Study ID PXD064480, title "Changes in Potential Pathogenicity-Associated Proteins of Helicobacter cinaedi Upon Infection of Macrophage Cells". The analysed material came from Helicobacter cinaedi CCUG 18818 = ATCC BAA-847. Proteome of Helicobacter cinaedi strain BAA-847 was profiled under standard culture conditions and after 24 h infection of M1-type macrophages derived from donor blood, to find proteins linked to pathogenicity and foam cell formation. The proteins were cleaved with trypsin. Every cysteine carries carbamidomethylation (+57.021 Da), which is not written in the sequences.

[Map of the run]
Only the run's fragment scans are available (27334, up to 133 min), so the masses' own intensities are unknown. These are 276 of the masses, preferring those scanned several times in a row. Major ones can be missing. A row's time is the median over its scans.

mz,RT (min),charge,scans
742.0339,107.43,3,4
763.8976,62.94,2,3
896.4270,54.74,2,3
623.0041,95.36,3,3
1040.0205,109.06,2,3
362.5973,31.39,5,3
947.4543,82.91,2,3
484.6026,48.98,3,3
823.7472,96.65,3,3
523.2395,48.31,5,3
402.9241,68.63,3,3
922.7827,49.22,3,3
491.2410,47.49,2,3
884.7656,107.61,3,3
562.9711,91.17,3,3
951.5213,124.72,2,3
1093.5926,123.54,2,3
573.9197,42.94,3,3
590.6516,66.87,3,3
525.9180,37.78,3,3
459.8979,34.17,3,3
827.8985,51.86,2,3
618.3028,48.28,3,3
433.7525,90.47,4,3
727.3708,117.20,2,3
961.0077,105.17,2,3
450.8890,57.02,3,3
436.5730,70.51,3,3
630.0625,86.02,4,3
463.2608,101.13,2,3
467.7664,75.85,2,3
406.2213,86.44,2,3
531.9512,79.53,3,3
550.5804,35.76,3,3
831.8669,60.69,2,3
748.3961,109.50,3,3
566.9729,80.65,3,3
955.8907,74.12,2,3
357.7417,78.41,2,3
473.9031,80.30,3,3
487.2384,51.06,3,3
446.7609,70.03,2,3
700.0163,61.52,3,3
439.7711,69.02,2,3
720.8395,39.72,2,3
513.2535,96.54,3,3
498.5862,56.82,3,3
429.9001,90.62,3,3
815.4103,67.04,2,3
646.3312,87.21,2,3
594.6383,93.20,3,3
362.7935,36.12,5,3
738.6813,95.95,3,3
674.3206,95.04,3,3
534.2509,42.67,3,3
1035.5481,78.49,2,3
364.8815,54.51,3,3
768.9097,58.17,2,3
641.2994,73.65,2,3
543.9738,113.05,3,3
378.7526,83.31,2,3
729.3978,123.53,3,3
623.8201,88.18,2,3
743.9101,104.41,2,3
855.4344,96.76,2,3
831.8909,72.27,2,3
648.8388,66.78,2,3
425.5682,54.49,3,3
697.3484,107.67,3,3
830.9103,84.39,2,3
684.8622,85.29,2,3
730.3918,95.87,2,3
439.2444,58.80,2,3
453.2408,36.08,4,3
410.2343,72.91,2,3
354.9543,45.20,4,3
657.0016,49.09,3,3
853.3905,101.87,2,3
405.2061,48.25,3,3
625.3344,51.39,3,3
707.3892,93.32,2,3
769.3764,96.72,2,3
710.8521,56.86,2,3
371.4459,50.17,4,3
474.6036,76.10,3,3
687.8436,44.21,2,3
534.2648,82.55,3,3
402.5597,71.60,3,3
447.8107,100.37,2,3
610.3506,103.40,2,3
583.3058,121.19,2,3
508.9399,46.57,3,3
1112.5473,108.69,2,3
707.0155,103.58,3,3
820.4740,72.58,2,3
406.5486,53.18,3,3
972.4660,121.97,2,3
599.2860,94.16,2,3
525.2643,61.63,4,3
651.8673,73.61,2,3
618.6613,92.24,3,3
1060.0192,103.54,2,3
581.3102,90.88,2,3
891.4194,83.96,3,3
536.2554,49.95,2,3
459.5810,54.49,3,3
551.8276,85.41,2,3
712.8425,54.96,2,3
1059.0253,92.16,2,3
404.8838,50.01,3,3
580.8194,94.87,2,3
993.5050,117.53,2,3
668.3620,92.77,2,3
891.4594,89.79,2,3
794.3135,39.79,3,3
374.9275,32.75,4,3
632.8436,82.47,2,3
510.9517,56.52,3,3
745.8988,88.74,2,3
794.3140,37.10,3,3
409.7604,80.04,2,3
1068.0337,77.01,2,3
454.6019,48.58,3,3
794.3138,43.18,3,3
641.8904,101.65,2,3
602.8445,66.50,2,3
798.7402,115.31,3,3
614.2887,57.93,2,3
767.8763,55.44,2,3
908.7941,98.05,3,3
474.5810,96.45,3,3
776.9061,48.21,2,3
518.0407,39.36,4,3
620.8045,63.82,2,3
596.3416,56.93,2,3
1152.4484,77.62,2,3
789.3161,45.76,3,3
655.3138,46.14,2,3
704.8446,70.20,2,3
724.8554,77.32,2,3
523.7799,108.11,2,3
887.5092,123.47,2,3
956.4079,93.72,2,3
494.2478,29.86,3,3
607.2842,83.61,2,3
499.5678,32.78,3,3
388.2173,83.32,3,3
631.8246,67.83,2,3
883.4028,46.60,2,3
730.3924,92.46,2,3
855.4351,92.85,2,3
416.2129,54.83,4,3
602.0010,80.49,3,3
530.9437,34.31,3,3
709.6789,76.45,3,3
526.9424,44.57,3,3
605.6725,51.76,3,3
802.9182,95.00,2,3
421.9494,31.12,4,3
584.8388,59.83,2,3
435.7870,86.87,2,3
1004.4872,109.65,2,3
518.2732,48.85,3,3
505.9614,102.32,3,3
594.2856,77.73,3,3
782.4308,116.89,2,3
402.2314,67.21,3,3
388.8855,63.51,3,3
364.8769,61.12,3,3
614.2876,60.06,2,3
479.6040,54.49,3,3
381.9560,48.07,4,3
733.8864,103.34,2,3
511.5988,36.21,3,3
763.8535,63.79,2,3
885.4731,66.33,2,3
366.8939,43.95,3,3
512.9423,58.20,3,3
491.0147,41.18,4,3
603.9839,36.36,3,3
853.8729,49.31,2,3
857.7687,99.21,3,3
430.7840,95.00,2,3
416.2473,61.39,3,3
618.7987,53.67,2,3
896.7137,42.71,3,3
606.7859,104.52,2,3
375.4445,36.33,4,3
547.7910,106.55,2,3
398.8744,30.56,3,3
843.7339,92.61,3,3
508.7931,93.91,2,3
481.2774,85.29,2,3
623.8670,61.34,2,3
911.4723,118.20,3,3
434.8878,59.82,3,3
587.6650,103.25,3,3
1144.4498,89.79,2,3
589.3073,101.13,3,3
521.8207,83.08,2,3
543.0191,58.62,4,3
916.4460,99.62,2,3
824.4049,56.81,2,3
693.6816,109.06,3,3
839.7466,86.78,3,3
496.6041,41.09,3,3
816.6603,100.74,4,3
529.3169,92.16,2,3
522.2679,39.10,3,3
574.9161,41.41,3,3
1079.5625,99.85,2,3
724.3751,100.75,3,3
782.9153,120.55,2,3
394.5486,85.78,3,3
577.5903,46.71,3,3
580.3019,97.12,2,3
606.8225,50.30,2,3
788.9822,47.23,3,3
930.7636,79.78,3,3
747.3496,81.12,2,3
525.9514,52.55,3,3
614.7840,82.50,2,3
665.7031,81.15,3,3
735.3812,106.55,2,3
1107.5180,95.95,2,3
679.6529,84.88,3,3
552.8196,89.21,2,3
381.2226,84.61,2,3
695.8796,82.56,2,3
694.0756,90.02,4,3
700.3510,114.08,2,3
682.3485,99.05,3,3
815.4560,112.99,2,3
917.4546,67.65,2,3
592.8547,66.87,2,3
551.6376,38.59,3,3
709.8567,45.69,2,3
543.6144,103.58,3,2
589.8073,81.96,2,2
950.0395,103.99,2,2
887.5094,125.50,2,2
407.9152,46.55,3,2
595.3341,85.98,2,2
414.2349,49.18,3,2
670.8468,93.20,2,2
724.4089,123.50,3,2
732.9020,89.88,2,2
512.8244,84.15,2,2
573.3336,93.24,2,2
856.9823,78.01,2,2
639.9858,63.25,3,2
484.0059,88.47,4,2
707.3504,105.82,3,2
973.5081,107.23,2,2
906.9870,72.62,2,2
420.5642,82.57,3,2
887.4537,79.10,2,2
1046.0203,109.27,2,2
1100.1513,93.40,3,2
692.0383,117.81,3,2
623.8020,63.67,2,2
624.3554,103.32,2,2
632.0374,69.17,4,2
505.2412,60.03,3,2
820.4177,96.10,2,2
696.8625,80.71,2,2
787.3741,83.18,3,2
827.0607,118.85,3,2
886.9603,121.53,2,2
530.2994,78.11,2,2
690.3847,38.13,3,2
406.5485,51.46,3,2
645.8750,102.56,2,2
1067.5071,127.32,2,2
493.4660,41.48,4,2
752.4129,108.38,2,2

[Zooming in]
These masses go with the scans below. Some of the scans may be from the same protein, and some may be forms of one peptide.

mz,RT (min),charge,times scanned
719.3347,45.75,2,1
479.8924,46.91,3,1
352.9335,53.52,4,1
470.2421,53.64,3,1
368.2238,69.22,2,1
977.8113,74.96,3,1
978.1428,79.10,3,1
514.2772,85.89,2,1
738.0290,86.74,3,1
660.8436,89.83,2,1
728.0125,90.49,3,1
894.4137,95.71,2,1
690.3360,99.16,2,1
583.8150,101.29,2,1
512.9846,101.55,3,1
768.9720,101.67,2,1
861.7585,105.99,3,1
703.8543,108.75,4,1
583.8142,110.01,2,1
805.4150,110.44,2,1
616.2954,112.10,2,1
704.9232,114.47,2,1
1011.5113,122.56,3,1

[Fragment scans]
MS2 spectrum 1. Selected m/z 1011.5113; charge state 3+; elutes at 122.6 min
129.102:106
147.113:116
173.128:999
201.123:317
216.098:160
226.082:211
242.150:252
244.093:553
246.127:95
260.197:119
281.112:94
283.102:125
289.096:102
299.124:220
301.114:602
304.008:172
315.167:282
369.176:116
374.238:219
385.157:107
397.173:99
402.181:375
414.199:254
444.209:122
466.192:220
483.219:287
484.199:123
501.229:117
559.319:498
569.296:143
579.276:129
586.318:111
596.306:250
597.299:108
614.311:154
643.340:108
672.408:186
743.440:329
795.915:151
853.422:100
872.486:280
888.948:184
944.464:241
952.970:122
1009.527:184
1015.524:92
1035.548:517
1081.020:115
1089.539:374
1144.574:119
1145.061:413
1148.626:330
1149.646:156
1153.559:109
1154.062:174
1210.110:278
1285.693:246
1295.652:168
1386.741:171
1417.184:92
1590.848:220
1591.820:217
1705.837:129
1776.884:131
Ions assigned: [(129.102, "y1-H2O"), (147.113, "y1"), (173.128, "a2"), (201.123, "b2"), (216.098, "internal NE-CO"), (226.082, "internal NE-H2O"), (242.150, "internal LQ"), (244.093, "internal NE"), (260.197, "y2"), (283.102, "internal NEG-H2O"), (289.096, "internal QC"), (301.114, "internal NEG"), (315.167, "b3"), (374.238, "y3"), (402.181, "internal LQC"), (414.199, "internal INEG"), (444.209, "b4"), (483.219, "b5-H2O"), (484.199, "b5-NH3"), (501.229, "b5"), (559.319, "y5"), (586.318, "a6"), (596.306, "b6-H2O"), (614.311, "b6"), (643.340, "y11^2+"), (672.408, "y6"), (743.440, "y7"), (795.915, "y14^2+"), (853.422, "y15^2+"), (872.486, "y8"), (888.948, "y16^2+"), (944.464, "y17-NH3^2+"), (952.970, "y17^2+"), (1009.527, "y18^2+"), (1035.548, "y9"), (1081.020, "b19^2+"), (1089.539, "y19^2+"), (1144.574, "y20-H2O^2+"), (1145.061, "y20-NH3^2+"), (1148.626, "y10"), (1153.559, "y20^2+"), (1154.062, "y20^2+ M+1"), (1210.110, "y21^2+"), (1285.693, "y11"), (1386.741, "y12"), (1590.848, "y14"), (1705.837, "y15"), (1776.884, "y16")]
What it could be:
  SINEGLLQCLQADGFTHLYEALGQNIK (confidence 0.99)
Source protein: Dihydroorotate dehydrogenase (quinone) (pyrD, A0AAI8MMI6)

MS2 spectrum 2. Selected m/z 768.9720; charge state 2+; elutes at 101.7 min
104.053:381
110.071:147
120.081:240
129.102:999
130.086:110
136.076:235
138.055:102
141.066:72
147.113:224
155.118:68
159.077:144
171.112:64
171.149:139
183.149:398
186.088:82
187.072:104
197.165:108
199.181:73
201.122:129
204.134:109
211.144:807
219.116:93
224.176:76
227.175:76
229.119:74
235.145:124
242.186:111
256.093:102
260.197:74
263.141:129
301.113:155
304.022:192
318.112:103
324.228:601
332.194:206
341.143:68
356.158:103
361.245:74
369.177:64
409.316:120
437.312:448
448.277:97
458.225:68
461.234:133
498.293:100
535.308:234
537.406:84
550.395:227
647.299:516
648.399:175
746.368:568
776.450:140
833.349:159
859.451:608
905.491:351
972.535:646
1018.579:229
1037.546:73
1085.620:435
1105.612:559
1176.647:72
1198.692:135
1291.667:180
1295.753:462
Ions assigned: [(129.102, "y1-H2O"), (130.086, "y1-NH3"), (147.113, "y1"), (186.088, "internal GAG"), (204.134, "y2"), (224.176, "b2-H2O"), (242.186, "b2"), (324.228, "internal LPL"), (332.194, "y4"), (437.312, "b8-NH3^2+"), (461.234, "y5"), (550.395, "internal PLIII"), (647.299, "y7"), (746.368, "y8"), (859.451, "y9"), (972.535, "y10"), (1085.620, "y11"), (1295.753, "y13")]
What it could be:
  KLPLIIIVGEEGAGK (confidence 0.99)
Source protein: Type VI secretion protein IcmF (HCCG_02209, A0ABN0BEF9)

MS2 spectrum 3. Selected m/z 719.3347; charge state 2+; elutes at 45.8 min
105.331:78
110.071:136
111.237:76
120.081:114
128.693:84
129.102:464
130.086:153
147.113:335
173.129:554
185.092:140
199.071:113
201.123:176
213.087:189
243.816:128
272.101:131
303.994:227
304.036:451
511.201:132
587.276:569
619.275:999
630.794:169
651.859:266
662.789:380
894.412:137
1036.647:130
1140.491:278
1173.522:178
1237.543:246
Ions assigned: [(129.102, "y1-H2O"), (130.086, "y1-NH3"), (147.113, "y1"), (173.129, "a2"), (185.092, "internal SP"), (201.123, "b2"), (213.087, "internal PD"), (587.276, "y10-CH4SO^2+"), (619.275, "y10^2+"), (630.794, "y11-CH4SO^2+"), (662.789, "y11^2+"), (1140.491, "y9"), (1237.543, "y10")]
What it could be:
  ISPDMDKDEM(ox)LK (confidence 0.65)
  ISPDM(ox)DKDEMLK (confidence 0.25)
Positional isomers that this scan does not fully resolve.
Source protein: Dihydroorotate dehydrogenase (quinone) (pyrD, A0AAI8MMI6)

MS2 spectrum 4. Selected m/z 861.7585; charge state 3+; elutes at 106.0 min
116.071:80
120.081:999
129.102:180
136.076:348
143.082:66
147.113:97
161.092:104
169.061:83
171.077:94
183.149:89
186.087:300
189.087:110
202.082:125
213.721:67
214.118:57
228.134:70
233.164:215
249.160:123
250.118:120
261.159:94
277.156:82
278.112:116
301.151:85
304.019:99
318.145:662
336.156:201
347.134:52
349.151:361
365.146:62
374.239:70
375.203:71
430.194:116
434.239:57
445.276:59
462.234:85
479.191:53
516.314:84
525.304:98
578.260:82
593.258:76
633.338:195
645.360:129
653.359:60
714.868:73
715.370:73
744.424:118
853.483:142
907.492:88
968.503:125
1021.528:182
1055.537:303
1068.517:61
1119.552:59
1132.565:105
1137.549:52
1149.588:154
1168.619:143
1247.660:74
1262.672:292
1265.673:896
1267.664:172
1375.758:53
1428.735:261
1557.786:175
Ions assigned: [(120.081, "immonium F"), (129.102, "y1-H2O"), (136.076, "immonium Y"), (147.113, "y1"), (161.092, "a2"), (171.077, "b2-H2O"), (189.087, "b2"), (202.082, "internal SN"), (214.118, "internal NV"), (228.134, "internal IN"), (233.164, "internal FI-CO"), (250.118, "internal NY-CO"), (261.159, "internal FI"), (278.112, "internal NY"), (301.151, "internal SNV"), (318.145, "b3-H2O"), (336.156, "b3"), (347.134, "internal NYS-H2O"), (365.146, "internal NYS"), (375.203, "internal FIN"), (430.194, "internal SNVE"), (479.191, "internal NYSN"), (525.304, "y4"), (633.338, "y11^2+"), (653.359, "y5"), (714.868, "y12^2+"), (715.370, "y12^2+ M+1"), (853.483, "y7"), (968.503, "y8"), (1055.537, "y9"), (1168.619, "y10"), (1247.660, "y11-H2O"), (1265.673, "y11"), (1428.735, "y12"), (1557.786, "y13")]
What it could be:
  STFINYSNVEYPLSDSLQSYKK (confidence 0.99)
Source protein: Type VI secretion protein IcmF (HCCG_02209, A0ABN0BEF9)
Likely co-fragmented peptide: GQYILQNYVEAANLK (2+, m/z 862.46): b2 186.087, b3 349.151, y3 374.239, y4 445.276, b4 462.234, y5 516.314, y6 645.360, y7 744.424, y8 907.492, y9 1021.528, y10 1149.588, y11 1262.672, y12 1375.758

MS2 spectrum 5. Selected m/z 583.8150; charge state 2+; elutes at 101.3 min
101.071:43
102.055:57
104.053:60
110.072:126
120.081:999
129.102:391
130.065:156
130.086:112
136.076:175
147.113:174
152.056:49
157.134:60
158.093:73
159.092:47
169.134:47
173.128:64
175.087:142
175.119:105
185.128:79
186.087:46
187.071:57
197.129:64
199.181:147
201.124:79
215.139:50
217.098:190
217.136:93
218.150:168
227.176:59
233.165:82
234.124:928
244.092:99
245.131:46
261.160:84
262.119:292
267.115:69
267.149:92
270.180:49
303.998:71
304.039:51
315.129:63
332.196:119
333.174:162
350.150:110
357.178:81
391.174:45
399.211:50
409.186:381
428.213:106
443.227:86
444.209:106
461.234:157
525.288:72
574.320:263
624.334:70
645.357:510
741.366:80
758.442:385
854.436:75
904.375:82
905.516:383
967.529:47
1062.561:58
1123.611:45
Ions assigned: [(101.071, "immonium Q"), (120.081, "immonium F"), (129.102, "y1-H2O"), (130.086, "y1-NH3"), (147.113, "y1"), (157.134, "internal IA-CO"), (185.128, "internal IA"), (187.071, "internal DA"), (201.124, "y2-NH3"), (218.150, "y2"), (233.165, "internal FI-CO"), (234.124, "a2"), (244.092, "internal QD"), (261.160, "internal FI"), (262.119, "b2"), (315.129, "internal QDA"), (332.196, "internal FIA"), (333.174, "y3"), (357.178, "internal LQD"), (391.174, "b3-H2O"), (409.186, "b3"), (428.213, "internal ALQD"), (443.227, "y4-H2O"), (444.209, "y4-NH3"), (461.234, "y4"), (574.320, "y5"), (645.357, "y6"), (758.442, "y7"), (905.516, "y8")]
What it could be:
  NFFIALQDAK (confidence 0.99)
Source protein: Type VI secretion protein IcmF (HCCG_02209, A0ABN0BEF9)

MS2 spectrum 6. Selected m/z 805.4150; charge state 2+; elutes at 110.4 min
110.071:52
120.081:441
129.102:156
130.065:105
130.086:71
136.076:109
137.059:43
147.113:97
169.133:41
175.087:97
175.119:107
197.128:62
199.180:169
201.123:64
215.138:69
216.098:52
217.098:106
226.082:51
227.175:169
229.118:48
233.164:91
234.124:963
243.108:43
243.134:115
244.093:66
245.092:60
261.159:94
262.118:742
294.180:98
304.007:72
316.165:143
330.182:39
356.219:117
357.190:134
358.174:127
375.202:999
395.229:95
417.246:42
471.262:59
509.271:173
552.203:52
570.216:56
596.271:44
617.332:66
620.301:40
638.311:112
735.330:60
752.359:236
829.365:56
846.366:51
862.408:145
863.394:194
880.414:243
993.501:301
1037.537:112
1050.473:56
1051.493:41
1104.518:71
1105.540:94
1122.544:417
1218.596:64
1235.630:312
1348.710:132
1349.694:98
Ions assigned: [(120.081, "immonium F"), (129.102, "y1-H2O"), (130.086, "y1-NH3"), (147.113, "y1"), (199.180, "internal LL-CO"), (215.138, "internal LE-CO"), (216.098, "internal NT"), (226.082, "internal NE-H2O"), (227.175, "internal LL"), (233.164, "internal FL-CO"), (234.124, "a2"), (243.108, "internal QN"), (243.134, "internal LE"), (244.093, "internal NE"), (245.092, "b2-NH3"), (261.159, "internal FL"), (262.118, "b2"), (294.180, "y2"), (356.219, "internal LLE"), (357.190, "b3-H2O"), (358.174, "b3-NH3"), (375.202, "b3"), (395.229, "y3"), (471.262, "b4-NH3"), (509.271, "y4"), (617.332, "b5"), (620.301, "y5-H2O"), (638.311, "y5"), (735.330, "y6-NH3"), (752.359, "y6"), (862.408, "y7-H2O"), (863.394, "y7-NH3"), (880.414, "y7"), (993.501, "y8"), (1122.544, "y9"), (1218.596, "y10-NH3"), (1235.630, "y10"), (1348.710, "y11")]
What it could be:
  NFLLEIQNENTFK (confidence 0.99)
Source protein: Type VI secretion protein IcmF (HCCG_02209, A0ABN0BEF9)

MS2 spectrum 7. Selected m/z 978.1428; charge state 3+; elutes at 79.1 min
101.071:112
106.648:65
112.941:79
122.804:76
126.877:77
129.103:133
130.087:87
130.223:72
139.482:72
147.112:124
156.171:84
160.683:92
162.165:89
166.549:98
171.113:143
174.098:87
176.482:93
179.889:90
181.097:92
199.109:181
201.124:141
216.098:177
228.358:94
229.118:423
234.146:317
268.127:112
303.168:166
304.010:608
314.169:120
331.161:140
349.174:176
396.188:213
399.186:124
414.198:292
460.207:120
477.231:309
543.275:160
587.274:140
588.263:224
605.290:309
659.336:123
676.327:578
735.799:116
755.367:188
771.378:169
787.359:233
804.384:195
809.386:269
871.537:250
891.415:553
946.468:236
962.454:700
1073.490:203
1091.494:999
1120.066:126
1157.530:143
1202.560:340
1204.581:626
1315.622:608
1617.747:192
Ions assigned: [(101.071, "immonium Q"), (129.103, "y1-H2O"), (130.087, "y1-NH3"), (147.112, "y1"), (171.113, "internal PT-CO"), (181.097, "internal PT-H2O"), (199.109, "internal PT"), (201.124, "a2"), (216.098, "internal SQ"), (229.118, "b2"), (234.146, "y2"), (314.169, "internal IEA"), (331.161, "y3-H2O"), (349.174, "y3"), (399.186, "b4-H2O"), (414.198, "internal PTSQ"), (460.207, "y4-NH3"), (477.231, "y4"), (587.274, "y5-H2O"), (588.263, "y5-NH3"), (605.290, "y5"), (676.327, "y6"), (787.359, "y7-NH3"), (804.384, "y7"), (809.386, "y15^2+"), (891.415, "y8"), (962.454, "y9"), (1073.490, "y10-H2O"), (1091.494, "y10"), (1202.560, "b11"), (1204.581, "y11"), (1315.622, "b12")]
What it could be:
  LDSTQN(deam)LADKDLPTSQIEASQAQQDSK (confidence 0.70)
  LDSTQ(deam)NLADKDLPTSQIEASQAQQDSK (confidence 0.20)
Source protein: Dihydroorotate dehydrogenase (quinone) (pyrD, A0AAI8MMI6)

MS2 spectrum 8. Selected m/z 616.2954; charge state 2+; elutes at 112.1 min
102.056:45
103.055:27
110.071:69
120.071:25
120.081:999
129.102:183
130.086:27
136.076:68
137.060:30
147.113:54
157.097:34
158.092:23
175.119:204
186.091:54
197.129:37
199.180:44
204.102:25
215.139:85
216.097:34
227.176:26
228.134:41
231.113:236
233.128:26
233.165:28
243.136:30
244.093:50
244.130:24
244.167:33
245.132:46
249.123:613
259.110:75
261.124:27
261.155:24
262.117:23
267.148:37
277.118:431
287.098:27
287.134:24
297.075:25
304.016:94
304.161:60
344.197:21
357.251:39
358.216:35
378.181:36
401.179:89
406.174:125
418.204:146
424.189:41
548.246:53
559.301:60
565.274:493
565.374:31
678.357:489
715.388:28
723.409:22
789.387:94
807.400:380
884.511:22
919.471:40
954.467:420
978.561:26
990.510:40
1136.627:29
Ions assigned: [(102.056, "a1"), (120.081, "immonium F"), (158.092, "y1-NH3"), (175.119, "y1"), (215.139, "internal EI-CO"), (216.097, "internal NE-CO"), (243.136, "internal EI"), (244.093, "internal NE"), (249.123, "a2"), (259.110, "b2-H2O"), (262.117, "internal FN"), (277.118, "b2"), (287.134, "y2-NH3"), (304.161, "y2"), (401.179, "y3-NH3"), (406.174, "b3-H2O"), (418.204, "y3"), (424.189, "b3"), (548.246, "y4-NH3"), (565.274, "y4"), (678.357, "y5"), (789.387, "y6-H2O"), (807.400, "y6"), (954.467, "y7")]
What it could be:
  EFFEIFNER isolated at M+1 (confidence 0.99)
Source protein: Type VI secretion protein IcmF (HCCG_02209, A0ABN0BEF9)

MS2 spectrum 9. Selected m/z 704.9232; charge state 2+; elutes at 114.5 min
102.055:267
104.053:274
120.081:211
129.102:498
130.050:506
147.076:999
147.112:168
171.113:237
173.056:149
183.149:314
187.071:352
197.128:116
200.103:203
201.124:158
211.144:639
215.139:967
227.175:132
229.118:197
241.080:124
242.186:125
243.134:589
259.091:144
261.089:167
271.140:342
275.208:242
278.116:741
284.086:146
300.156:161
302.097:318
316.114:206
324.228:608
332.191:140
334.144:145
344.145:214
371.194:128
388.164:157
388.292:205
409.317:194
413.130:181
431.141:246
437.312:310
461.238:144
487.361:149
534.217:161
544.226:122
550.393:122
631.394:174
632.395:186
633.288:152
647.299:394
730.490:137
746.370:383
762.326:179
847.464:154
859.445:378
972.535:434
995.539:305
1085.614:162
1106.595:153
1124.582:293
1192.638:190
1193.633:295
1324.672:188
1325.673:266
Against scan 2, this peptide measures about 128.10 Da lighter. Shared peaks include scan 2's y1, y4, y5, y7, y8, y9, y10 and y11.
Ions assigned: [(102.055, "immonium E"), (129.102, "y1-H2O"), (147.112, "y1"), (183.149, "a2"), (211.144, "b2"), (316.114, "internal GEE"), (324.228, "b3"), (332.191, "y4"), (409.317, "a4"), (437.312, "b4"), (461.238, "y5"), (550.393, "b5"), (647.299, "y7"), (746.370, "y8"), (859.445, "y9"), (972.535, "y10"), (1085.614, "y11")]
What it could be:
  LPLIIIVGEEGAGK (confidence 0.99)
Source protein: Type VI secretion protein IcmF (HCCG_02209, A0ABN0BEF9)

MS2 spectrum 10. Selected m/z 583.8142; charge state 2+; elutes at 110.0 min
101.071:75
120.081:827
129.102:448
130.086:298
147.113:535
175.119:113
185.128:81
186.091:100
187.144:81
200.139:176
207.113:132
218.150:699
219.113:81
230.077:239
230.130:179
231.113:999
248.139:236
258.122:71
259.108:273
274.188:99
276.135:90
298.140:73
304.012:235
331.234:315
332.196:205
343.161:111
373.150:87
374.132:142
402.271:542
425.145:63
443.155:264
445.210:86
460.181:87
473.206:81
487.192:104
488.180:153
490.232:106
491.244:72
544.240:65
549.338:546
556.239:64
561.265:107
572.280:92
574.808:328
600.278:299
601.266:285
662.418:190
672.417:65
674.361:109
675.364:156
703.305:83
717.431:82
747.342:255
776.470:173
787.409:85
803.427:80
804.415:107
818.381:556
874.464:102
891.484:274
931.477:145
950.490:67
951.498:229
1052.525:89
Ions assigned: [(101.071, "a1"), (120.081, "immonium F"), (129.102, "y1-H2O"), (130.086, "y1-NH3"), (147.113, "y1"), (185.128, "internal AL"), (200.139, "y2-H2O"), (218.150, "y2"), (219.113, "internal FA"), (230.077, "internal DN"), (248.139, "a2"), (258.122, "b2-H2O"), (259.108, "b2-NH3"), (276.135, "b2"), (331.234, "y3"), (332.196, "internal LFA"), (343.161, "internal DNL"), (373.150, "b3-H2O"), (374.132, "b3-NH3"), (402.271, "y4"), (487.192, "b4-H2O"), (488.180, "b4-NH3"), (490.232, "internal FDNL"), (549.338, "y5"), (574.808, "precursor-H2O^2+"), (600.278, "b5-H2O"), (601.266, "b5-NH3"), (662.418, "y6"), (747.342, "b6-H2O"), (776.470, "y7"), (818.381, "b7-H2O"), (874.464, "y8-NH3"), (891.484, "y8")]
What it could be:
  QFDNLFALAK (confidence 0.99)
Source protein: Type VI secretion protein IcmF (HCCG_02209, A0ABN0BEF9)

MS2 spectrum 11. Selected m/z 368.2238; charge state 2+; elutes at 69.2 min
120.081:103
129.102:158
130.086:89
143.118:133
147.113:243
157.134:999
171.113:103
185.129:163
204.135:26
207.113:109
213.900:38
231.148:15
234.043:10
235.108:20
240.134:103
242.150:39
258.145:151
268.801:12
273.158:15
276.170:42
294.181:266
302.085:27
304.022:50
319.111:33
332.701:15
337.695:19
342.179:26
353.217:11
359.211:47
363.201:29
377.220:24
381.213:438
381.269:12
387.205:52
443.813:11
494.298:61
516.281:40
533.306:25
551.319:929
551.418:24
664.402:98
Ions assigned: [(120.081, "immonium F"), (129.102, "y1-H2O"), (130.086, "y1-NH3"), (143.118, "internal LG-CO"), (147.113, "y1"), (157.134, "a2"), (171.113, "internal LG"), (185.129, "b2"), (207.113, "internal SF-CO"), (235.108, "internal SF"), (240.134, "internal GIS-H2O"), (242.150, "b3"), (258.145, "internal GIS"), (276.170, "y2-H2O"), (294.181, "y2"), (332.701, "y6^2+"), (363.201, "y3-H2O"), (381.213, "y3"), (494.298, "y4"), (533.306, "y5-H2O"), (551.319, "y5"), (664.402, "y6")]
What it could be:
  ALGISFK (confidence 0.99)
Source protein: Type VI secretion protein IcmF (HCCG_02209, A0ABN0BEF9)

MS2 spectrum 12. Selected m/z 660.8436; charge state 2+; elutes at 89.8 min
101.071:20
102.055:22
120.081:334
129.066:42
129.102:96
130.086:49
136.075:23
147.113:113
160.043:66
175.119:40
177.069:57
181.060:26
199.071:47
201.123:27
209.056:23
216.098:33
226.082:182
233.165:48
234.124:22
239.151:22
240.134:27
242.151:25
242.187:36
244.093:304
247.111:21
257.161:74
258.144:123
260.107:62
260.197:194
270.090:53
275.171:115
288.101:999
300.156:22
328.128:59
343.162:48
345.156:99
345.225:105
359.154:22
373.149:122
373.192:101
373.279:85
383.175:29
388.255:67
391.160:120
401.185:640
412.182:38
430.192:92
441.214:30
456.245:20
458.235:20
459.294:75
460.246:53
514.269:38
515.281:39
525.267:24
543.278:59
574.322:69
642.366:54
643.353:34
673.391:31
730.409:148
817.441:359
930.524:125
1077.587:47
Ions assigned: [(101.071, "immonium Q"), (102.055, "a1"), (120.081, "immonium F"), (129.102, "y1-H2O"), (130.086, "y1-NH3"), (147.113, "y1"), (216.098, "a2"), (226.082, "b2-H2O"), (244.093, "b2"), (257.161, "y2-H2O"), (258.144, "y2-NH3"), (275.171, "y2"), (300.156, "internal DAI"), (343.162, "internal GVDA"), (359.154, "internal SGVD"), (373.149, "b3-H2O"), (388.255, "y3"), (391.160, "b3"), (459.294, "y4"), (574.322, "y5"), (673.391, "y6"), (730.409, "y7"), (817.441, "y8"), (930.524, "y9"), (1077.587, "y10")]
What it could be:
  ENFLSGVDAIQK (confidence 0.99)
Source protein: Type VI secretion protein IcmF (HCCG_02209, A0ABN0BEF9)

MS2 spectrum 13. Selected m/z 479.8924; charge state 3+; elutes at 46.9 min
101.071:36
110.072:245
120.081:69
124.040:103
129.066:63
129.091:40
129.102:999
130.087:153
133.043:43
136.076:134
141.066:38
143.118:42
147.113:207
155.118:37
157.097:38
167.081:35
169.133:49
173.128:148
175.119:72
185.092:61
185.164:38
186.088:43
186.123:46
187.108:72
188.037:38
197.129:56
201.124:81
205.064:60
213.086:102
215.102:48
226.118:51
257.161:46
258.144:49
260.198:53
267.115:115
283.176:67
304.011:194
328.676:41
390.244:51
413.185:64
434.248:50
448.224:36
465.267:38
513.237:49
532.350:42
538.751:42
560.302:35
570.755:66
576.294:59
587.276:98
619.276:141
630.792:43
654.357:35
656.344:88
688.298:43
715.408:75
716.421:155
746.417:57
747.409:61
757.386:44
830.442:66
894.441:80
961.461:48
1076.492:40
Ions assigned: [(129.102, "y1-H2O"), (130.087, "y1-NH3"), (147.113, "y1"), (173.128, "a2"), (201.124, "b2"), (260.198, "y2"), (413.185, "y10^3+"), (513.237, "y8^2+"), (538.751, "y9-CH4SO^2+"), (570.755, "y9^2+"), (587.276, "y10-CH4SO^2+"), (619.276, "y10^2+"), (1076.492, "y9-CH4SO")]
What it could be:
  ISPDMDKDEM(ox)LK (confidence 0.65)
  ISPDM(ox)DKDEMLK (confidence 0.30)
Positional isomers that this scan does not fully resolve.
Source protein: Dihydroorotate dehydrogenase (quinone) (pyrD, A0AAI8MMI6)

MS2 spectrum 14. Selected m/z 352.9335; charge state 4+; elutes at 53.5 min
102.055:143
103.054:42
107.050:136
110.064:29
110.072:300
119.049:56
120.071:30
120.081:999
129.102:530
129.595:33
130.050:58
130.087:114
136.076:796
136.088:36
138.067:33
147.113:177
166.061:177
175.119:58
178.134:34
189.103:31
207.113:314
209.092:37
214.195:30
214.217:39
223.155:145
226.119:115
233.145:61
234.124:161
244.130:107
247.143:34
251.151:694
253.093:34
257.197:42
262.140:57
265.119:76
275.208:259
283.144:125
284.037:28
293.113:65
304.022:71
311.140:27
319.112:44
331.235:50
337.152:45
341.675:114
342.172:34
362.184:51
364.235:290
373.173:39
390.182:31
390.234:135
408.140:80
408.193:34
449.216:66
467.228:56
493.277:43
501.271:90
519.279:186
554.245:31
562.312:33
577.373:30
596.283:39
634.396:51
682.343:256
Ions assigned: [(102.055, "immonium E"), (110.072, "immonium H"), (120.081, "immonium F"), (129.102, "y1-H2O"), (129.595, "y2-NH3^2+"), (130.087, "y1-NH3"), (136.076, "immonium Y"), (147.113, "y1"), (223.155, "a2"), (244.130, "internal DK"), (247.143, "b4^2+"), (251.151, "b2"), (257.197, "y2-H2O"), (265.119, "internal YE-CO"), (275.208, "y2"), (283.144, "internal FY-CO"), (293.113, "internal YE"), (311.140, "internal FY"), (341.675, "y5^2+"), (364.235, "b3"), (373.173, "internal EDK"), (390.234, "y3"), (408.140, "internal YED"), (467.228, "internal HIES"), (493.277, "b4"), (501.271, "y4-H2O"), (519.279, "y4"), (682.343, "y5")]
What it could be:
  IHIESFYEDKK (confidence 0.99)
Source protein: Type VI secretion protein IcmF (HCCG_02209, A0ABN0BEF9)

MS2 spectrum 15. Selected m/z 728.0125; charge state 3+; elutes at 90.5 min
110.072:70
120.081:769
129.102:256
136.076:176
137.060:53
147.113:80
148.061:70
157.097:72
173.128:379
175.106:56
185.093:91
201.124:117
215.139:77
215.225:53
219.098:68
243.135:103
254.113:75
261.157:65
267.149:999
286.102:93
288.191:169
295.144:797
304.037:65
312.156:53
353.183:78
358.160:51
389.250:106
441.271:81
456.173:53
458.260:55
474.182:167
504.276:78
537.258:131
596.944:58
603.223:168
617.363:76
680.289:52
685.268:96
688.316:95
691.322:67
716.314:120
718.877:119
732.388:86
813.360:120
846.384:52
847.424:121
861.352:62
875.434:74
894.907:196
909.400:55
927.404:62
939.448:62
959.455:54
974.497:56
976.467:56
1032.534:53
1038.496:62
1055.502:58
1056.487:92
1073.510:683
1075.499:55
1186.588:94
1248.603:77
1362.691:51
Ions assigned: [(120.081, "immonium F"), (129.102, "y1-H2O"), (147.113, "y1"), (157.097, "internal PS-CO"), (185.093, "internal PS"), (215.139, "internal EL-CO"), (243.135, "internal EL"), (261.157, "y2"), (267.149, "a2"), (295.144, "b2"), (358.160, "internal DEL"), (389.250, "y3"), (474.182, "internal PSSSD"), (504.276, "y4"), (537.258, "y9^2+"), (596.944, "y16^3+"), (603.223, "internal PSSSDE"), (617.363, "y5"), (685.268, "internal PEDDLD"), (732.388, "y6"), (846.384, "y15^2+"), (847.424, "y7"), (894.907, "y16^2+"), (976.467, "y8"), (1055.502, "y9-H2O"), (1056.487, "y9-NH3"), (1073.510, "y9"), (1186.588, "y10")]
What it could be:
  FFVPSSSDELPEDDLDKNK (confidence 0.99)
Source protein: Type VI secretion protein IcmF (HCCG_02209, A0ABN0BEF9)

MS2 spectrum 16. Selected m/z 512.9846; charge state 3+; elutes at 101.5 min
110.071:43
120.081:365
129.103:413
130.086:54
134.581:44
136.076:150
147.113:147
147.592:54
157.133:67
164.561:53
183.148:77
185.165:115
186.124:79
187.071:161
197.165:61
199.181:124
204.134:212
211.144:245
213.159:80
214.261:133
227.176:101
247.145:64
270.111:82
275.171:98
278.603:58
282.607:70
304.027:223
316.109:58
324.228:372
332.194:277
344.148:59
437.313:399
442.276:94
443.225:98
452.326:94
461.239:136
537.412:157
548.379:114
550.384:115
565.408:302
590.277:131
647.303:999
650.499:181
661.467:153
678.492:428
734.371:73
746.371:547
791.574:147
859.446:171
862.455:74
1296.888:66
The same neutral mass as scan 2, at another charge and at about the same time. Recurring here: scan 2's y1, y2, y4, y5, y7, y8 and y9.
Ions assigned: [(129.103, "y1-H2O"), (130.086, "y1-NH3"), (147.113, "y1"), (183.148, "internal LP-CO"), (185.165, "internal IV-CO"), (186.124, "y2-H2O"), (187.071, "internal GE"), (199.181, "internal LI-CO"), (204.134, "y2"), (211.144, "internal LP"), (213.159, "internal IV"), (227.176, "internal LI"), (275.171, "y3"), (324.228, "internal LPL"), (332.194, "y4"), (437.313, "b8-NH3^2+"), (443.225, "y5-H2O"), (452.326, "b4"), (461.239, "y5"), (537.412, "a5"), (548.379, "b5-NH3"), (565.408, "b5"), (590.277, "y6"), (647.303, "y7"), (650.499, "a6"), (661.467, "b6-NH3"), (678.492, "b6"), (746.371, "y8"), (791.574, "b7"), (859.446, "y9")]
What it could be:
  KLPLIIIVGEEGAGK (confidence 0.99)
Source protein: Type VI secretion protein IcmF (HCCG_02209, A0ABN0BEF9)

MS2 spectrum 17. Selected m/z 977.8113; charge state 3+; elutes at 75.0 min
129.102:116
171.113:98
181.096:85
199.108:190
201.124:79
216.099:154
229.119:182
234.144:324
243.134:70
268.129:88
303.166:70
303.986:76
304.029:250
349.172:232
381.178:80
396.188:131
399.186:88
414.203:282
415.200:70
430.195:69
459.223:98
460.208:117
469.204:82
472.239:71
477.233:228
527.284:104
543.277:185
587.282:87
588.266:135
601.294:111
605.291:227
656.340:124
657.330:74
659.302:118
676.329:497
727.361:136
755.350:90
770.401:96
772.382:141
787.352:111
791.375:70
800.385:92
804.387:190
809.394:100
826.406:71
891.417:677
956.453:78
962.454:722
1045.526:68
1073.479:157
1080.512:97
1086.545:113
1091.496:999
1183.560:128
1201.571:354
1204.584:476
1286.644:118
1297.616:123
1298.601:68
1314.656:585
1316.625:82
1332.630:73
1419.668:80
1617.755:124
Ions assigned: [(129.102, "y1-H2O"), (171.113, "internal PT-CO"), (181.096, "internal PT-H2O"), (199.108, "internal PT"), (201.124, "a2"), (216.099, "internal SQ"), (229.119, "b2"), (234.144, "y2"), (243.134, "internal IE"), (349.172, "y3"), (399.186, "b4-H2O"), (430.195, "internal ADKD"), (459.223, "y4-H2O"), (460.208, "y4-NH3"), (472.239, "internal DKDL"), (477.233, "y4"), (527.284, "internal PTSQI"), (587.282, "y5-H2O"), (588.266, "y5-NH3"), (601.294, "b11^2+"), (605.291, "y5"), (659.302, "b6"), (676.329, "y6"), (755.350, "b7-NH3"), (772.382, "b7"), (787.352, "y7-NH3"), (804.387, "y7"), (809.394, "y15^2+"), (826.406, "b8-NH3"), (891.417, "y8"), (962.454, "y9"), (1073.479, "y10-H2O"), (1080.512, "y20^2+"), (1086.545, "b10"), (1091.496, "y10"), (1183.560, "b11-H2O"), (1201.571, "b11"), (1204.584, "y11"), (1297.616, "b12-NH3"), (1314.656, "b12"), (1332.630, "y12"), (1419.668, "y13"), (1617.755, "y15")]
What it could be:
  LDSTQNLADKDLPTSQIEASQAQQDSK (confidence 0.99)
Source protein: Dihydroorotate dehydrogenase (quinone) (pyrD, A0AAI8MMI6)

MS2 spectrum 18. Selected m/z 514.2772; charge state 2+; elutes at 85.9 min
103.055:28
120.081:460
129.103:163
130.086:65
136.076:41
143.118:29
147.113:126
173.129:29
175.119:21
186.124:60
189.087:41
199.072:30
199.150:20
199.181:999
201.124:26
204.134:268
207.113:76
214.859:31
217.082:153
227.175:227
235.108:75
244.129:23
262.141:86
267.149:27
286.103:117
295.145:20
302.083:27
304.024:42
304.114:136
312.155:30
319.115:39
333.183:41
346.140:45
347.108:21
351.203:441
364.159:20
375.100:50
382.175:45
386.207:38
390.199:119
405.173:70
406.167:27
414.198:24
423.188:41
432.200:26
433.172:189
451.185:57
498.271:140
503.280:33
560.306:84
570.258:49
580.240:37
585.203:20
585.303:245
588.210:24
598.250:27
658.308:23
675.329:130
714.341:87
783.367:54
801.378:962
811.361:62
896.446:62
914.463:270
Ions assigned: [(120.081, "immonium F"), (129.103, "y1-H2O"), (130.086, "y1-NH3"), (147.113, "y1"), (173.129, "internal LS-CO"), (186.124, "y2-H2O"), (189.087, "internal SE-CO"), (199.072, "internal SE-H2O"), (199.181, "a2"), (201.124, "internal LS"), (204.134, "y2"), (207.113, "internal SF-CO"), (217.082, "internal SE"), (227.175, "b2"), (235.108, "internal SF"), (267.149, "internal FF-CO"), (286.103, "internal SES-H2O"), (295.145, "internal FF"), (304.114, "internal SES"), (351.203, "y3"), (382.175, "internal SFF"), (451.185, "internal SESF"), (498.271, "y4"), (585.303, "y5"), (714.341, "y6"), (783.367, "y7-H2O"), (801.378, "y7"), (896.446, "y8-H2O"), (914.463, "y8")]
What it could be:
  ILSESFFGK (confidence 0.99)
Source protein: Dihydroorotate dehydrogenase (quinone) (pyrD, A0AAI8MMI6)

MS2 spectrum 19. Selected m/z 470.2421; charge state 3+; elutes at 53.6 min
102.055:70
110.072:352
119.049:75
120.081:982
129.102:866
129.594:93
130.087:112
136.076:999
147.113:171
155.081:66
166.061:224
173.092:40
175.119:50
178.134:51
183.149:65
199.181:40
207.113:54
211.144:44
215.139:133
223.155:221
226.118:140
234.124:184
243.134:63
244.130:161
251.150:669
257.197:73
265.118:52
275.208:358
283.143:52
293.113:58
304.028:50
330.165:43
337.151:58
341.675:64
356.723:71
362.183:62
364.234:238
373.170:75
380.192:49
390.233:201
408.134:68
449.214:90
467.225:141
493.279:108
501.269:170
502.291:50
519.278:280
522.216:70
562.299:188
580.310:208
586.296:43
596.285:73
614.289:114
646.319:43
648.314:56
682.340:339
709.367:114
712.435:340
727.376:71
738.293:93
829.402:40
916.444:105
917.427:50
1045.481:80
Same neutral mass as scan 14, at another charge and at about the same time. Recurring here: scan 14's b3, b4, y1, y2, y3, y4, y5 and y5^2+.
Ions assigned: [(102.055, "immonium E"), (110.072, "immonium H"), (120.081, "immonium F"), (129.102, "y1-H2O"), (129.594, "y2-NH3^2+"), (130.087, "y1-NH3"), (136.076, "immonium Y"), (147.113, "y1"), (215.139, "internal IE-CO"), (223.155, "a2"), (243.134, "internal IE"), (244.130, "internal DK"), (251.150, "b2"), (257.197, "y2-H2O"), (265.118, "internal YE-CO"), (275.208, "y2"), (293.113, "internal YE"), (330.165, "internal IES"), (341.675, "y5^2+"), (362.183, "internal HIE-H2O"), (364.234, "b3"), (373.170, "internal EDK"), (380.192, "internal HIE"), (390.233, "y3"), (467.225, "internal HIES"), (493.279, "b4"), (501.269, "y4-H2O"), (519.278, "y4"), (562.299, "b5-H2O"), (580.310, "b5"), (648.314, "y10^2+"), (682.340, "y5"), (709.367, "b6-H2O"), (727.376, "b6"), (829.402, "y6"), (916.444, "y7"), (1045.481, "y8")]
What it could be:
  IHIESFYEDKK (confidence 0.99)
Source protein: Type VI secretion protein IcmF (HCCG_02209, A0ABN0BEF9)

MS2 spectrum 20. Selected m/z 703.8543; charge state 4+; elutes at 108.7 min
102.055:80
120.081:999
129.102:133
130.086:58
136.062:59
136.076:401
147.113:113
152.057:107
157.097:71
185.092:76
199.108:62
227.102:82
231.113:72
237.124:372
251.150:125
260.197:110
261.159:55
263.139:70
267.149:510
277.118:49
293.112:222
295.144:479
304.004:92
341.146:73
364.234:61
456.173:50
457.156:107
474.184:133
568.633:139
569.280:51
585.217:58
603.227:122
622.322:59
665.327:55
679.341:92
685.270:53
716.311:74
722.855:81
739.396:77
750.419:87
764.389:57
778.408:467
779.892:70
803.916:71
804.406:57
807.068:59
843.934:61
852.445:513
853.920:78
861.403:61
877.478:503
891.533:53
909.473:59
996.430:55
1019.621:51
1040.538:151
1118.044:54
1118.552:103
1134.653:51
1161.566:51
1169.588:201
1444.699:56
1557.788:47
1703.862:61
Against scan 15, this peptide measures about 630.37 Da heavier. The peaks in common include that scan's b2 and y1. Shifted by that mass, divided by the ion's charge: scan 15's y2 to 891.533 (y7 here), y3 to 1019.621 (y8 here), y4 to 1134.653 (y9 here), y9 to 1703.862 (y14 here), y9^2+ to 852.445 (y14^2+ here).
Ions assigned: [(102.055, "immonium E"), (120.081, "immonium F"), (129.102, "y1-H2O"), (130.086, "y1-NH3"), (147.113, "y1"), (157.097, "internal PS-CO"), (185.092, "internal PS"), (199.108, "internal PE-CO"), (227.102, "internal PE"), (260.197, "y2"), (261.159, "internal FL"), (267.149, "a2"), (277.118, "internal EF"), (295.144, "b2"), (457.156, "internal PEDD"), (474.184, "internal PSSSD"), (568.633, "y14^3+"), (603.227, "internal PSSSDE"), (665.327, "b6"), (685.270, "internal PEDDLD"), (739.396, "y12^2+"), (803.916, "y13^2+"), (807.068, "y21^3+"), (843.934, "y14-NH3^2+"), (852.445, "y14^2+"), (891.533, "y7"), (996.430, "b9"), (1019.621, "y8"), (1118.044, "y19^2+"), (1118.552, "y19^2+ M+1"), (1134.653, "y9"), (1161.566, "y20^2+"), (1703.862, "y14")]
What it could be:
  FFVPSSSDELPEDDLDKNKEFLIK (confidence 0.99)
Source protein: Type VI secretion protein IcmF (HCCG_02209, A0ABN0BEF9)

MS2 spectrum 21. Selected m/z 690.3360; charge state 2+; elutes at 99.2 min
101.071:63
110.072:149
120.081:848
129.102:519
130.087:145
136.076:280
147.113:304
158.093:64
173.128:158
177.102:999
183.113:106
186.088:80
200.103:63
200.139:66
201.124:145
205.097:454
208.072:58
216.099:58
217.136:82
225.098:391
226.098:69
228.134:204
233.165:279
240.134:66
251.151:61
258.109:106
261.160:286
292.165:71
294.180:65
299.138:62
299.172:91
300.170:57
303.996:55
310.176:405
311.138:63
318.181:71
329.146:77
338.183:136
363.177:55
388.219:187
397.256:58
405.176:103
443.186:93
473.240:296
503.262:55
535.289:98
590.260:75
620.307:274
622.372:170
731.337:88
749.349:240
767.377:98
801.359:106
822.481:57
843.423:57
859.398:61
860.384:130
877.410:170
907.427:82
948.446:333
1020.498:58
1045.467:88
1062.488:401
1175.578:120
Ions assigned: [(101.071, "immonium Q"), (120.081, "immonium F"), (129.102, "y1-H2O"), (130.087, "y1-NH3"), (136.076, "immonium Y"), (147.113, "y1"), (158.093, "internal NA-CO"), (177.102, "a2"), (186.088, "internal NA"), (200.103, "internal AQ"), (200.139, "internal LN-CO"), (205.097, "b2"), (228.134, "internal LN"), (233.165, "internal FL-CO"), (258.109, "internal QE"), (261.160, "internal FL"), (292.165, "y2-H2O"), (299.172, "internal LNA"), (300.170, "b3-H2O"), (310.176, "y2"), (311.138, "internal FY"), (318.181, "b3"), (329.146, "internal AQE"), (405.176, "internal QEF"), (443.186, "internal NAQE"), (473.240, "y3"), (503.262, "b5"), (620.307, "y4"), (731.337, "y5-H2O"), (749.349, "y5"), (859.398, "y6-H2O"), (860.384, "y6-NH3"), (877.410, "y6"), (907.427, "b8"), (948.446, "y7"), (1045.467, "y8-NH3"), (1062.488, "y8"), (1175.578, "y9")]
What it could be:
  GFLNAQEFYYK (confidence 0.99)
Source protein: Type VI secretion protein IcmF (HCCG_02209, A0ABN0BEF9)

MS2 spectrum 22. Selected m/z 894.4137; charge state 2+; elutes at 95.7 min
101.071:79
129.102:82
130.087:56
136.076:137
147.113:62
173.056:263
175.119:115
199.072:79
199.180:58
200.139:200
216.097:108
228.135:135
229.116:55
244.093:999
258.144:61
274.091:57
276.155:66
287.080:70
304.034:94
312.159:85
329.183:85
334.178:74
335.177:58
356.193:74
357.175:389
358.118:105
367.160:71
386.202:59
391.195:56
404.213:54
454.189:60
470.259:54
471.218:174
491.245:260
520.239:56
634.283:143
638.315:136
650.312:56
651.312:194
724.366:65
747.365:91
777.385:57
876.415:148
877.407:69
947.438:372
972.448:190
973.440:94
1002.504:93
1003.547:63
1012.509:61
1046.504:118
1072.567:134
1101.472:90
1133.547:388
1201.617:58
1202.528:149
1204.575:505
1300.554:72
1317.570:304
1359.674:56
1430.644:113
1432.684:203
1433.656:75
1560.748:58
Ions assigned: [(101.071, "immonium Q"), (129.102, "y1-H2O"), (130.087, "y1-NH3"), (136.076, "immonium Y"), (147.113, "y1"), (173.056, "b2"), (216.097, "a3"), (229.116, "internal LD"), (244.093, "b3"), (258.144, "y2-H2O"), (276.155, "y2"), (329.183, "a4"), (357.175, "b4"), (386.202, "y3-H2O"), (404.213, "y3"), (470.259, "b5"), (491.245, "y4"), (638.315, "y5"), (972.448, "y8"), (1101.472, "y9"), (1202.528, "y10"), (1317.570, "y11"), (1430.644, "y12")]
What it could be:
  N(deam)GALLDTEGNYFSQEK isolated at M+1 (confidence 0.90)
Source protein: Type VI secretion protein IcmF (HCCG_02209, A0ABN0BEF9)

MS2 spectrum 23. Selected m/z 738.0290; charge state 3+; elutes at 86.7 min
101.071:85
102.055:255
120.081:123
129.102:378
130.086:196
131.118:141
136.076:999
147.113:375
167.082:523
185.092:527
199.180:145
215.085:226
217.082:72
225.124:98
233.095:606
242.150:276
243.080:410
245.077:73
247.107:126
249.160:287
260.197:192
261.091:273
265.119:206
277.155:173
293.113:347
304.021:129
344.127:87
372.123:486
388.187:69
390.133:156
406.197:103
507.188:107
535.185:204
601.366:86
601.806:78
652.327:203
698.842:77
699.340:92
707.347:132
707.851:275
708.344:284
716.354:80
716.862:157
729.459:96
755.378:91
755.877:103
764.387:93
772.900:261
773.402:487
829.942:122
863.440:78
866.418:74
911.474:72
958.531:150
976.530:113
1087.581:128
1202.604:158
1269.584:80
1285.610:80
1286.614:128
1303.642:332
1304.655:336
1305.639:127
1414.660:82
Ions assigned: [(101.071, "immonium Q"), (102.055, "a1"), (129.102, "y1-H2O"), (130.086, "y1-NH3"), (136.076, "immonium Y"), (147.113, "y1"), (217.082, "internal TD"), (233.095, "a2"), (242.150, "internal LQ"), (243.080, "b2-H2O"), (245.077, "internal DE"), (249.160, "internal YI-CO"), (260.197, "y2"), (261.091, "b2"), (265.119, "internal EY-CO"), (277.155, "internal YI"), (293.113, "internal EY"), (372.123, "b3-H2O"), (388.187, "internal EYI-H2O"), (390.133, "b3"), (406.197, "internal EYI"), (535.185, "b4-H2O"), (601.366, "y5"), (601.806, "y10^2+"), (652.327, "y11^2+"), (707.347, "y12-H2O^2+"), (707.851, "y12-NH3^2+"), (716.354, "y12^2+"), (716.862, "y12^2+ M+1"), (729.459, "y6"), (764.387, "y13-NH3^2+"), (772.900, "y13^2+"), (773.402, "y13^2+ M+1"), (958.531, "y8"), (1087.581, "y9"), (1202.604, "y10"), (1286.614, "y11-NH3"), (1303.642, "y11"), (1304.655, "y11 M+1")]
What it could be:
  EMEYILQTDENDKNNLIK isolated at M+2 (confidence 0.99)
Source protein: Type VI secretion protein IcmF (HCCG_02209, A0ABN0BEF9)

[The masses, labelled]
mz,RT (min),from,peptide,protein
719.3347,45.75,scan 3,ISPDMDKDEM(ox)LK (site uncertain),pyrD
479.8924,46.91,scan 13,ISPDMDKDEM(ox)LK (site uncertain),pyrD
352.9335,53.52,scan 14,IHIESFYEDKK,Type VI secretion protein IcmF (A0ABN0BEF9)
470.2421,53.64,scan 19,IHIESFYEDKK,Type VI secretion protein IcmF (A0ABN0BEF9)
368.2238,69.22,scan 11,ALGISFK,Type VI secretion protein IcmF (A0ABN0BEF9)
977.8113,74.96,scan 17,LDSTQNLADKDLPTSQIEASQAQQDSK,pyrD
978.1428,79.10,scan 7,LDSTQN(deam)LADKDLPTSQIEASQAQQDSK (uncertain),pyrD
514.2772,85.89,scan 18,ILSESFFGK,pyrD
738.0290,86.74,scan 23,EMEYILQTDENDKNNLIK isolated at M+2,Type VI secretion protein IcmF (A0ABN0BEF9)
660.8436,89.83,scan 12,ENFLSGVDAIQK,Type VI secretion protein IcmF (A0ABN0BEF9)
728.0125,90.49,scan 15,FFVPSSSDELPEDDLDKNK,Type VI secretion protein IcmF (A0ABN0BEF9)
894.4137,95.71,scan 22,N(deam)GALLDTEGNYFSQEK isolated at M+1,Type VI secretion protein IcmF (A0ABN0BEF9)
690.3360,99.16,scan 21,GFLNAQEFYYK,Type VI secretion protein IcmF (A0ABN0BEF9)
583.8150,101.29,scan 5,NFFIALQDAK,Type VI secretion protein IcmF (A0ABN0BEF9)
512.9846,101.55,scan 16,KLPLIIIVGEEGAGK,Type VI secretion protein IcmF (A0ABN0BEF9)
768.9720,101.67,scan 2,KLPLIIIVGEEGAGK,Type VI secretion protein IcmF (A0ABN0BEF9)
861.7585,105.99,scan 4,STFINYSNVEYPLSDSLQSYKK,Type VI secretion protein IcmF (A0ABN0BEF9)
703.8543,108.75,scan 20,FFVPSSSDELPEDDLDKNKEFLIK,Type VI secretion protein IcmF (A0ABN0BEF9)
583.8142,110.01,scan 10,QFDNLFALAK,Type VI secretion protein IcmF (A0ABN0BEF9)
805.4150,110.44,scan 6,NFLLEIQNENTFK,Type VI secretion protein IcmF (A0ABN0BEF9)
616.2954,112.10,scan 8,EFFEIFNER isolated at M+1,Type VI secretion protein IcmF (A0ABN0BEF9)
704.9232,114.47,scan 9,LPLIIIVGEEGAGK,Type VI secretion protein IcmF (A0ABN0BEF9)
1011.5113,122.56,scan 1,SINEGLLQCLQADGFTHLYEALGQNIK,pyrD

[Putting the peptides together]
- Scans 1, 3, 7, 13, 17 and 18: 4 peptides of Dihydroorotate dehydrogenase (quinone) (pyrD, A0AAI8MMI6). These scans cover residues 216-227, 276-284, 326-352 and 443-469 of its 475 residues.
- Scans 2, 4, 5, 6, 8, 9, 10, 11, 12, 14, 15, 16, 19, 20, 21, 22 and 23: 15 peptides of Type VI secretion protein IcmF (HCCG_02209, A0ABN0BEF9). These scans cover residues 103-112, 122-158, 173-212, 291-299, 304-310, 355-377, 542-552, 565-582 and 620-642 of its 1183 residues.